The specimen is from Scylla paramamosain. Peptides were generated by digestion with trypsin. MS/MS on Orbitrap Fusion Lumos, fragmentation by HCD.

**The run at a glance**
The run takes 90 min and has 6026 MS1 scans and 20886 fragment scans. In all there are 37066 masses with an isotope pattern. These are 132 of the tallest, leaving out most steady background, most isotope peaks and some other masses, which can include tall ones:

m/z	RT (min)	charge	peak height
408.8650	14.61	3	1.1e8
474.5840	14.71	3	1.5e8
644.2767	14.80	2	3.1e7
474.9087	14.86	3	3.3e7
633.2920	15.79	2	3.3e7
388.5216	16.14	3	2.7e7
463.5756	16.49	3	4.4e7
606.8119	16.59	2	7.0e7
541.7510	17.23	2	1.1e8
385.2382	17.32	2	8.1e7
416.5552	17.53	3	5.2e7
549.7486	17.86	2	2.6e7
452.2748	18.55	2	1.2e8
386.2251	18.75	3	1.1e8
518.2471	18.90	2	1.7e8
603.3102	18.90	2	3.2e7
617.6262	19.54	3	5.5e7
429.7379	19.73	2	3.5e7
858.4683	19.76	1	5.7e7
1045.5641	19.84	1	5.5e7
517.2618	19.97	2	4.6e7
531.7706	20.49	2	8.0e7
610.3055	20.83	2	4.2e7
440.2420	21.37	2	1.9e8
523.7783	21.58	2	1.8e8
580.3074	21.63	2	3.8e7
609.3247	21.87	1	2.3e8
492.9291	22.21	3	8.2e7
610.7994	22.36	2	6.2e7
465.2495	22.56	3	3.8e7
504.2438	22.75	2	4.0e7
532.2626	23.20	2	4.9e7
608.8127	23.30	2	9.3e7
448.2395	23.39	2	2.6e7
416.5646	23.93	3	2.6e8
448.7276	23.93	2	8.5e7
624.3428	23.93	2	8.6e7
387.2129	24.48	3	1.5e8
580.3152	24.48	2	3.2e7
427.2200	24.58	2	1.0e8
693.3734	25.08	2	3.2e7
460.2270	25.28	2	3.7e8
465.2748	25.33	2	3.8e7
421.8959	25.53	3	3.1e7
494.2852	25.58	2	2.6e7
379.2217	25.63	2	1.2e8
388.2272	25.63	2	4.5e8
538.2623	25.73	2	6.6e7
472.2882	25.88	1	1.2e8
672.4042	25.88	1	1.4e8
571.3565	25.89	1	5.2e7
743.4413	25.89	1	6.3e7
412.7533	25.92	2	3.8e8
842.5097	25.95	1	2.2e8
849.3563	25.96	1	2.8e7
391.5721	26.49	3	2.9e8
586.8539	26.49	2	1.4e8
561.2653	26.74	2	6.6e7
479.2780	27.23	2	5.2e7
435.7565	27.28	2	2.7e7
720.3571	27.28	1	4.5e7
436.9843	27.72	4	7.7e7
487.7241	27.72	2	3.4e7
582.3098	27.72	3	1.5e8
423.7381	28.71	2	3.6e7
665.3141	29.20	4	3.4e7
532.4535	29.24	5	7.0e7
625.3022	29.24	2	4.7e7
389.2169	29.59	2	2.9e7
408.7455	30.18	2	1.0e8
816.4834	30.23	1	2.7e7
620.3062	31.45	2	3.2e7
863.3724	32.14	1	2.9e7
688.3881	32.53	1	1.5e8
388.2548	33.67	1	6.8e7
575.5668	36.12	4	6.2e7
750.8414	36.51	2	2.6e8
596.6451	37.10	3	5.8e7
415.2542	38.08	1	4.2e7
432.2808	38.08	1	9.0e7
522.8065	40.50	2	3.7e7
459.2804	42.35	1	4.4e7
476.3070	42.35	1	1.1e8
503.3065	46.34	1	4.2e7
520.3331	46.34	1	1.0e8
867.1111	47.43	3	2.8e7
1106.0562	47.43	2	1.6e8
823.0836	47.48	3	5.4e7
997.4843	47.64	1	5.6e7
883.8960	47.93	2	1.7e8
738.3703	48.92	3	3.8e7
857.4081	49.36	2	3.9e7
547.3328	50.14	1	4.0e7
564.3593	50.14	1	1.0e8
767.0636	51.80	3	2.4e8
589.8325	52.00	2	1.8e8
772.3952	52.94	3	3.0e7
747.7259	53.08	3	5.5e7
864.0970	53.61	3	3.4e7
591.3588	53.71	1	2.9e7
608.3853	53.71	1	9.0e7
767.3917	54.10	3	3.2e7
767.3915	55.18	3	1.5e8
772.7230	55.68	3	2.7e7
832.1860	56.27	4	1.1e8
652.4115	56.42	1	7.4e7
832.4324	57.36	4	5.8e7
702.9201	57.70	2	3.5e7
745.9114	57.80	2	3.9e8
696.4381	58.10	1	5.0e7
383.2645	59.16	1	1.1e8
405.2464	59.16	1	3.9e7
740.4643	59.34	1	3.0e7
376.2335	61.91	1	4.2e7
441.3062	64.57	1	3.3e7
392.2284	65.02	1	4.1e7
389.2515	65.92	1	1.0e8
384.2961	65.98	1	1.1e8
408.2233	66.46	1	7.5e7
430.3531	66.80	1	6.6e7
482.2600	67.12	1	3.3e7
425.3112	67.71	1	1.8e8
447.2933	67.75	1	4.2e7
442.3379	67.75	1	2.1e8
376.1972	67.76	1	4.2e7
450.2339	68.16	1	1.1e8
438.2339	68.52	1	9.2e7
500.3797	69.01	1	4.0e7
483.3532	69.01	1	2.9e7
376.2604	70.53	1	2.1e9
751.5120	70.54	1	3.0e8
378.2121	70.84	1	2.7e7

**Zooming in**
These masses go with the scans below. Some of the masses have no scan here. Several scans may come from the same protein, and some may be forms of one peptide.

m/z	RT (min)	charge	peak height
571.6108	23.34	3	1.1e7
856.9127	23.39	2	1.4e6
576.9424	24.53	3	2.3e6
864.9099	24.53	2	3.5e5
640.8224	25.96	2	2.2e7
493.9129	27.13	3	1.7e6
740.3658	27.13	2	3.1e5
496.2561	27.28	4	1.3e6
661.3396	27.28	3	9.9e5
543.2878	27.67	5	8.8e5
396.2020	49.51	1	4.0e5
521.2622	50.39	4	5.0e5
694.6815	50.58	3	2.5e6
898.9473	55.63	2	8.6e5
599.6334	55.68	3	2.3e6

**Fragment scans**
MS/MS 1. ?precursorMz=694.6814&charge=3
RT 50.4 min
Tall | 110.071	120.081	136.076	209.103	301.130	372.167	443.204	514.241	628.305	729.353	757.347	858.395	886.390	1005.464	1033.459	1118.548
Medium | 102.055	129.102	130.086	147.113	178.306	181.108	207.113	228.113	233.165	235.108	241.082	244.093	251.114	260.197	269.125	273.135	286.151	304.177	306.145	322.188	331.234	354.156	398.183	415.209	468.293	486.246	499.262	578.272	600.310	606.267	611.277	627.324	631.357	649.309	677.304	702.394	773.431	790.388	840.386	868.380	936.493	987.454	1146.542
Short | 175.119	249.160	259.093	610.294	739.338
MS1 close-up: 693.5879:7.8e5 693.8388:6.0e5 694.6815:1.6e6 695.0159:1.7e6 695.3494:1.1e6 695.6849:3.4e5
Assignments: a1 102.055; imm(H) 110.071; imm(F) 120.081; y1-H2O 129.102; y1-NH3 130.086; imm(Y) 136.076; y1 147.113; internal HA-CO 181.108; internal YA-CO 207.113; internal HA 209.103; internal YA 235.108; internal EE-H2O 241.082; internal NE 244.093; internal EE 259.093; y2 260.197; b2-NH3 269.125; internal YH-CO 273.135; b2 286.151; internal YH 301.130; b5-NH3++ 306.145; internal HAI 322.188; y3 331.234; internal AYH 372.167; internal AAYH 443.204; y4 468.293; b4 499.262; a5 600.310; b5-H2O 610.294; b5-NH3 611.277; b5 628.305; y5 631.357; y6 702.394; a6 729.353; b6-H2O 739.338; b6 757.347; y7 773.431; a7 858.395; b7-H2O 868.380; b7 886.390; y8 936.493; a8 1005.464; b8 1033.459; a9 1118.548; b9 1146.542
Putative peptide: ERVNEEEFIYAAYHAIK
Reliability: 99%
Source protein: Cryptocyanin (O3P69_003805, A0AAW0UDB6)

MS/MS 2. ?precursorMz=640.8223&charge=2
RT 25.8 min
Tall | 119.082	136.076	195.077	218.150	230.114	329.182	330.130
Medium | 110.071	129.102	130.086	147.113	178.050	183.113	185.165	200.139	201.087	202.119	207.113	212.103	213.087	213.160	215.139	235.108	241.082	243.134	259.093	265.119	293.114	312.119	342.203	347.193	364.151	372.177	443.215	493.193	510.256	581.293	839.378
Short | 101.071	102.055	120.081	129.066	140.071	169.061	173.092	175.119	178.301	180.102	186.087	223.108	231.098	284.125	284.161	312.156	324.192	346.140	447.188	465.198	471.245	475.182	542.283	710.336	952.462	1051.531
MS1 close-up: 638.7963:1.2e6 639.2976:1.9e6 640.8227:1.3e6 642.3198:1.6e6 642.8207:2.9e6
Assignments: imm(Q) 101.071; imm(E) 102.055; y1-H2O 129.102; y1-NH3 130.086; imm(Y) 136.076; y1 147.113; y2-H2O 200.139; a2 202.119; b2-H2O 212.103; b2-NH3 213.087; y2 218.150; b2 230.114; internal EEA-H2O 312.119; b3-NH3 312.156; internal VIE-H2O 324.192; b3 329.182; internal EEA 330.130; internal VIE 342.203; internal EAY-H2O 346.140; y3 347.193; internal EAY 364.151; internal IEE 372.177; internal IEEA 443.215; internal VIEE 471.245; internal EEAY 493.193; y4 510.256; y5 581.293; y6 710.336; y7 839.378; y8 952.462; y9 1051.531
Putative peptide: TQVIEEAYEAK
Reliability: 99%
Source protein: Cryptocyanin (O3P69_003805, A0AAW0UDB6)

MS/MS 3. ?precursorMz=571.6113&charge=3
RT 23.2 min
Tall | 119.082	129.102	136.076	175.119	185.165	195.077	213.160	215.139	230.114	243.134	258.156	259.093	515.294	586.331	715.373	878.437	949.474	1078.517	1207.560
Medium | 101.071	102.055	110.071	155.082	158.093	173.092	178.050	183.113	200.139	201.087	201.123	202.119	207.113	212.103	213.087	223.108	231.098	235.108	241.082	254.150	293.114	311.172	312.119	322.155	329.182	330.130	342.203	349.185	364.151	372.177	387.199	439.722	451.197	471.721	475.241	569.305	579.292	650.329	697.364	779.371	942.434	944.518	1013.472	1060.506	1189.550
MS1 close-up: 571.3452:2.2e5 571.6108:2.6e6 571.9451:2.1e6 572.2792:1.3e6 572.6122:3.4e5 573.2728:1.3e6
Against scan 2, this peptide measures about 432.18 Da heavier. Recurring here: scan 2's b2 and b3. Moved by the same mass: scan 2's y1 to 579.292 (y4 here), y2 to 650.329 (y5 here), y3 to 779.371 (y6 here), y4 to 942.434 (y7 here), y5 to 1013.472 (y8 here).
Assignments: imm(Q) 101.071; imm(E) 102.055; imm(Y) 136.076; y1-NH3 158.093; y1 175.119; a2 202.119; b2-H2O 212.103; b2-NH3 213.087; b2 230.114; y2-CH4SO 258.156; b3-H2O 311.172; internal EEA-H2O 312.119; y2 322.155; b3 329.182; internal EEA 330.130; internal VIE 342.203; internal EAY 364.151; internal IEE 372.177; y3-CH4SO 387.199; y7-CH4SO++ 439.722; y3 451.197; y7++ 471.721; y4-CH4SO 515.294; y4 579.292; y5-CH4SO 586.331; y5 650.329; y6-CH4SO 715.373; y6 779.371; y7-CH4SO 878.437; y7 942.434; y8-CH4SO 949.474; y8 1013.472; y9-CH4SO 1078.517; y10-CH4SO 1207.560
Putative peptide: TQVIEEAYEAKEM[Oxidation]R
Reliability: 99%
Source protein: Cryptocyanin (O3P69_003805, A0AAW0UDB6)

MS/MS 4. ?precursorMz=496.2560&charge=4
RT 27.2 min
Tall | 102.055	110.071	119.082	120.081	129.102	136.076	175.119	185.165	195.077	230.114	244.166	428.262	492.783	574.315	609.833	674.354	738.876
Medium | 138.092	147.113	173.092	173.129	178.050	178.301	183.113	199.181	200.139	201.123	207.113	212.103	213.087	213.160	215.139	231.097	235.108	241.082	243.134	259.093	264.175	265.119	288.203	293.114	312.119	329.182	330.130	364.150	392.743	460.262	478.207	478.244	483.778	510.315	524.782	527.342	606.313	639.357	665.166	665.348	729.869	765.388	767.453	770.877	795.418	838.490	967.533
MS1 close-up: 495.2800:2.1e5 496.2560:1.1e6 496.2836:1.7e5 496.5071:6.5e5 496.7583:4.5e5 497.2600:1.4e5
Against scan 3, the neutral mass is about 269.18 Da heavier. The peaks in common include scan 3's b2, b3 and y1. Shifted by that mass, divided by the ion's charge: scan 3's y7++ to 606.313 (y9++ here).
Assignments: imm(E) 102.055; imm(Y) 136.076; y1 175.119; b2-H2O 212.103; b2-NH3 213.087; b2 230.114; y2 288.203; internal EEA-H2O 312.119; b3 329.182; internal EEA 330.130; internal EAY 364.150; y7-CH4SO++ 428.262; y7++ 460.262; y8-CH4SO++ 492.783; y8++ 524.782; y4-CH4SO 527.342; y4-NH3 574.315; y9++ 606.313; y12-CH4SO++ 738.876; y12++ 770.877
Putative peptide: TQVIEEAYEAKEM[Oxidation]RLR
Reliability: 99%
Source protein: Cryptocyanin (O3P69_003805, A0AAW0UDB6)

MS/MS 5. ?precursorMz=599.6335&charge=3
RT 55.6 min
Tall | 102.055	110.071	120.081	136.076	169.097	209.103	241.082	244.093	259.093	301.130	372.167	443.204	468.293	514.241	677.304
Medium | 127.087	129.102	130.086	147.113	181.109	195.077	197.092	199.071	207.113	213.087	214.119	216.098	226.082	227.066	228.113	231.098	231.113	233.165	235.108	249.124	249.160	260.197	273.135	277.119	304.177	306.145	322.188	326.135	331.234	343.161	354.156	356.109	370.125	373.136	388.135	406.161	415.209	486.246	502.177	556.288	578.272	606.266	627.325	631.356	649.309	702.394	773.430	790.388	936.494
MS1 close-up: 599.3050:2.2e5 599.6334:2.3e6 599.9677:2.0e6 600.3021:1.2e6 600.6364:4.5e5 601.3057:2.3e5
Relative to scan 1, this peptide measures about 285.14 Da lighter. The peaks in common include that scan's y1, y2, y3, y4, y5, y6, y7 and y8. Shifted by that mass: that scan's b4 to 214.119 (b2 here), b5 to 343.161 (b3 here).
Assignments: imm(E) 102.055; imm(H) 110.071; imm(F) 120.081; y1-H2O 129.102; y1-NH3 130.086; imm(Y) 136.076; y1 147.113; b2-NH3 197.092; b2 214.119; y2 260.197; internal YAA 306.145; internal HAI 322.188; b3-NH3 326.135; y3 331.234; b3 343.161; internal EEE-H2O 370.125; internal AYH 372.167; internal NEE 373.136; internal EEE 388.135; internal EEF 406.161; internal AAYH 443.204; y4 468.293; internal NEEE 502.177; y5 631.356; y6 702.394; y7 773.430; y8 936.494
Putative peptide: VNEEEFIYAAYHAIK
Reliability: 99%
Source protein: Cryptocyanin (O3P69_003805, A0AAW0UDB6)

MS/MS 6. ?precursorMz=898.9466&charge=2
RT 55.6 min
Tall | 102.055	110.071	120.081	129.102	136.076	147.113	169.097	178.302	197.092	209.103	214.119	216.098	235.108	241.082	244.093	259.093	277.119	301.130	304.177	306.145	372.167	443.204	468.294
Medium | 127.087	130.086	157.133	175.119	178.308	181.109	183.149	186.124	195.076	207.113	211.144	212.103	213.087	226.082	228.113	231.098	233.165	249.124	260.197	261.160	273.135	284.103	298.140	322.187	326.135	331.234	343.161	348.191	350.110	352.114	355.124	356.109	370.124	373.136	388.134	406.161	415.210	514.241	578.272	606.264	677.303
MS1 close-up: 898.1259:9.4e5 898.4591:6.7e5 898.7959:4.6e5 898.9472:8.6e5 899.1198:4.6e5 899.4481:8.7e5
The same neutral mass as scan 5, in a different charge state and at about the same time. Shared peaks include that scan's b2, b3, y1, y2, y3 and y4.
Assignments: imm(E) 102.055; imm(H) 110.071; imm(F) 120.081; y1-H2O 129.102; y1-NH3 130.086; imm(Y) 136.076; y1 147.113; a2 186.124; b2-NH3 197.092; b2 214.119; y2 260.197; internal YAA 306.145; internal HAI 322.187; b3-NH3 326.135; y3 331.234; b3 343.161; internal IYA 348.191; internal NEE-H2O 355.124; internal EEE-H2O 370.124; internal AYH 372.167; internal NEE 373.136; internal EEE 388.134; internal EEF 406.161; internal AAYH 443.204; y4 468.294
Putative peptide: VNEEEFIYAAYHAIK
Reliability: 90%
Source protein: Cryptocyanin (O3P69_003805, A0AAW0UDB6)

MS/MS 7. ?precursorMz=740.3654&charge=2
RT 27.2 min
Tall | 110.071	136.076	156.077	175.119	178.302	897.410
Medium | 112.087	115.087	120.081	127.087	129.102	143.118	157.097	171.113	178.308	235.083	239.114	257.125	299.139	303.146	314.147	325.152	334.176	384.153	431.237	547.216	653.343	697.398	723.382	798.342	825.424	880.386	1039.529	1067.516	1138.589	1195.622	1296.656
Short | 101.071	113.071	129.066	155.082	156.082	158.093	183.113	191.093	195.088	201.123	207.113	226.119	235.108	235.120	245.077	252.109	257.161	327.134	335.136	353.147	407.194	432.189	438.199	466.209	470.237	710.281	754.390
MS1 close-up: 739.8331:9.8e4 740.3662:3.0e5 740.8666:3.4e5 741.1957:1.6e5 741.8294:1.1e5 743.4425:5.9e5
Assignments: imm(H) 110.071; imm(R-NH3) 112.087; internal GV-CO 129.102; imm(Y) 136.076; a2 143.118; y1 156.077; internal GV 157.097; b2 171.113; internal AY-CO 207.113; internal AY 235.108; y2-H2O 239.114; internal ED 245.077; y2 257.125; internal YY-CO 299.139; y3 314.147; internal YY 327.134; b3 334.176; y5 470.237; b5 653.343; b7-NH3 880.386; b7 897.410; a9 1039.529; b9 1067.516
Putative peptide: VAYYREDIGVGTH
Reliability: 99%
Source protein: Cryptocyanin (O3P69_003805, A0AAW0UDB6)

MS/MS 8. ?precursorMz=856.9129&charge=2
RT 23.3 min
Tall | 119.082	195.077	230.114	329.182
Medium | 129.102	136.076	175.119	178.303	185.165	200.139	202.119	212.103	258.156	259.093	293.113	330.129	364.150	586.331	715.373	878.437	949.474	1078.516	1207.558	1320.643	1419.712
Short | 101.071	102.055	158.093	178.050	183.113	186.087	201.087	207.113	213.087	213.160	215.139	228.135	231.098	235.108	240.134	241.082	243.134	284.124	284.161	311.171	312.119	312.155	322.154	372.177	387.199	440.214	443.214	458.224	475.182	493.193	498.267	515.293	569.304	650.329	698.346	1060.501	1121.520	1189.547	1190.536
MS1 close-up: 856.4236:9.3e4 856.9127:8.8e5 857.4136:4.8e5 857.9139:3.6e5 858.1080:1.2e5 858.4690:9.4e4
Same neutral mass as scan 3, in a different charge state and at about the same time. Recurring here: scan 3's b2, b3, y1, y2 and y5.
Assignments: imm(Q) 101.071; imm(E) 102.055; imm(Y) 136.076; y1-NH3 158.093; y1 175.119; a2 202.119; b2-H2O 212.103; b2-NH3 213.087; b2 230.114; y2-CH4SO 258.156; b3-H2O 311.171; internal EEA-H2O 312.119; b3-NH3 312.155; y2 322.154; b3 329.182; internal EEA 330.129; internal EAY 364.150; internal IEE 372.177; y3-CH4SO 387.199; internal IEEA 443.214; internal EAKE 458.224; internal EEAY 493.193; y4-CH4SO 515.293; y5-CH4SO 586.331; y5 650.329; y6-CH4SO 715.373; y7-CH4SO 878.437; y8-CH4SO 949.474; y9-CH4SO 1078.516; y10-CH4SO 1207.558; y11-CH4SO 1320.643; y12-CH4SO 1419.712
Putative peptide: TQVIEEAYEAKEM[Oxidation]R
Reliability: 90%
Source protein: Cryptocyanin (O3P69_003805, A0AAW0UDB6)

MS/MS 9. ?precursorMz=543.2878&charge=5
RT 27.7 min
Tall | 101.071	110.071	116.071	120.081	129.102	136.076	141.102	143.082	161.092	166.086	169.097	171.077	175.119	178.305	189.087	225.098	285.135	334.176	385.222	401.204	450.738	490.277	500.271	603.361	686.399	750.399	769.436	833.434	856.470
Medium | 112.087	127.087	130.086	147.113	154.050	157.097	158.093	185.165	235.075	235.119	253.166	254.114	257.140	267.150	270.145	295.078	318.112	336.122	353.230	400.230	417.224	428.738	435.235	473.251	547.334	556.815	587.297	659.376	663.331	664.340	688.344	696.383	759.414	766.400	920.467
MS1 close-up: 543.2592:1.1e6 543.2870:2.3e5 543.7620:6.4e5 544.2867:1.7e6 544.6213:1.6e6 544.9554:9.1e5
Assignments: imm(Q) 101.071; imm(H) 110.071; y2-NH3++ 116.071; imm(F) 120.081; y1-H2O 129.102; y1-NH3 130.086; imm(Y) 136.076; y1 147.113; b2 225.098; b7++ 401.204; b4-H2O 417.224; b4 435.235; b8++ 450.738; b9++ 500.271; b10++ 556.815; b6 664.340; y6 766.400
Putative peptide: HSPLTQHVVLPAM[Oxidation]YEVKPHHFTK
Reliability: 90%
Source protein: Cryptocyanin (O3P69_003805, A0AAW0UDB6)
Another precursor seems to contribute: TSM[Oxidation]M[Oxidation]IRPAF (2+), giving y1 166.086; b2 189.087; y3 334.176; b3 336.122; y4 490.277; y5 603.361; y6 750.399

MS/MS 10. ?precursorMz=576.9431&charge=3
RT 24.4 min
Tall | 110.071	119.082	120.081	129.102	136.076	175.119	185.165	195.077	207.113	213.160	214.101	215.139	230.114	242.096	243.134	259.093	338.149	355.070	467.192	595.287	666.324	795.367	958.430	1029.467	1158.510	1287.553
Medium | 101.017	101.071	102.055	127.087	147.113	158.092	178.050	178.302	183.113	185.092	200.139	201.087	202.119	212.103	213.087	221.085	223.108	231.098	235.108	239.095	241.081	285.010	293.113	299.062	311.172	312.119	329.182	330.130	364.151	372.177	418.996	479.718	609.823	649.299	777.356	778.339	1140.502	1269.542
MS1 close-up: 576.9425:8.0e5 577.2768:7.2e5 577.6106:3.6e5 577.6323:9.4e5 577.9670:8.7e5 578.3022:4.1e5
Against scan 3, this peptide measures about 16.00 Da heavier. The peaks in common include that scan's b2, b3 and y1. Moved by the same mass: scan 3's y2 to 338.149, y3 to 467.192, y4 to 595.287, y5 to 666.324, y6 to 795.367.
Assignments: imm(Q) 101.071; imm(E) 102.055; imm(Y) 136.076; y1-NH3 158.092; y1 175.119; internal VI-CO 185.165; internal AK 200.139; internal EA 201.087; a2 202.119; internal AY-CO 207.113; b2-H2O 212.103; b2-NH3 213.087; internal VI 213.160; internal IE-CO 215.139; b2 230.114; internal EE-CO 231.098; internal AY 235.108; internal EE-H2O 241.081; internal IE 243.134; internal EE 259.093; internal YE 293.113; b3-H2O 311.172; internal EEA-H2O 312.119; b3 329.182; internal EEA 330.130; y2 338.149; internal EAY 364.151; internal IEE 372.177; y3 467.192; y7++ 479.718; y4 595.287; y5-NH3 649.299; y5 666.324; y6-H2O 777.356; y6-NH3 778.339; y6 795.367; y7 958.430; y8 1029.467; y9-H2O 1140.502; y9 1158.510; y10-H2O 1269.542; y10 1287.553
Putative peptide: TQVIEEAYEAKEM[Dioxidation]R
Reliability: 90%
Source protein: Cryptocyanin (O3P69_003805, A0AAW0UDB6)

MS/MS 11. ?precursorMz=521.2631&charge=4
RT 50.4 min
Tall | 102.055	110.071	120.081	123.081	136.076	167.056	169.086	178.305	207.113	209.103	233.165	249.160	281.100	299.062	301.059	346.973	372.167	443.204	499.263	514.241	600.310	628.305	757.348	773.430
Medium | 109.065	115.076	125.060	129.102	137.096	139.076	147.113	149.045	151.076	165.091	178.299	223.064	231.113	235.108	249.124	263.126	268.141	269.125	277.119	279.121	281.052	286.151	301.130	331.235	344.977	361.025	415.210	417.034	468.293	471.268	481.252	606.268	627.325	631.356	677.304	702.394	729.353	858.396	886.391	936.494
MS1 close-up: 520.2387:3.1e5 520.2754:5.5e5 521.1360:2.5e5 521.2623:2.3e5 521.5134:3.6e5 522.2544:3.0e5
Same neutral mass as scan 1, at another charge and at about the same time. Recurring here: that scan's b7, y1, y3, y4, y5, y6, y7 and y8.
Assignments: a1 102.055; imm(H) 110.071; imm(F) 120.081; y1-H2O 129.102; imm(Y) 136.076; y1 147.113; b2-H2O 268.141; b2-NH3 269.125; b2 286.151; y3 331.235; internal AYH 372.167; internal AAYH 443.204; y4 468.293; a4 471.268; b4-H2O 481.252; b4 499.263; a5 600.310; b5 628.305; y5 631.356; y6 702.394; a6 729.353; b6 757.348; y7 773.430; a7 858.396; b7 886.391; y8 936.494
Putative peptide: ERVNEEEFIYAAYHAIK
Reliability: 99%
Source protein: Cryptocyanin (O3P69_003805, A0AAW0UDB6)

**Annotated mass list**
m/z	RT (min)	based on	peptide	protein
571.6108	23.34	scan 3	TQVIEEAYEAKEM[Oxidation]R	Cryptocyanin (A0AAW0UDB6)
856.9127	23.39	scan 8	TQVIEEAYEAKEM[Oxidation]R	Cryptocyanin (A0AAW0UDB6)
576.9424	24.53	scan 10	TQVIEEAYEAKEM[Dioxidation]R	Cryptocyanin (A0AAW0UDB6)
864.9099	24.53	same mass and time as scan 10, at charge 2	TQVIEEAYEAKEM[Dioxidation]R	Cryptocyanin (A0AAW0UDB6)
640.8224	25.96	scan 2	TQVIEEAYEAK	Cryptocyanin (A0AAW0UDB6)
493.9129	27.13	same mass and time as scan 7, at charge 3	VAYYREDIGVGTH	Cryptocyanin (A0AAW0UDB6)
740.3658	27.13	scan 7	VAYYREDIGVGTH	Cryptocyanin (A0AAW0UDB6)
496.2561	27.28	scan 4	TQVIEEAYEAKEM[Oxidation]RLR	Cryptocyanin (A0AAW0UDB6)
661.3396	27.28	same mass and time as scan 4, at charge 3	TQVIEEAYEAKEM[Oxidation]RLR	Cryptocyanin (A0AAW0UDB6)
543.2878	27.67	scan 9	HSPLTQHVVLPAM[Oxidation]YEVKPHHFTK	Cryptocyanin (A0AAW0UDB6)
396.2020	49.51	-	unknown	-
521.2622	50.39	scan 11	ERVNEEEFIYAAYHAIK	Cryptocyanin (A0AAW0UDB6)
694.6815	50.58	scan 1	ERVNEEEFIYAAYHAIK	Cryptocyanin (A0AAW0UDB6)
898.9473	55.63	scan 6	VNEEEFIYAAYHAIK	Cryptocyanin (A0AAW0UDB6)
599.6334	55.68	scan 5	VNEEEFIYAAYHAIK	Cryptocyanin (A0AAW0UDB6)

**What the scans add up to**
- Scans 1, 2, 3, 4, 5, 6, 7, 8, 9, 10 and 11: 7 peptides of Cryptocyanin (O3P69_003805, A0AAW0UDB6). These scans cover residues 132-187 and 206-218 of its 678 residues.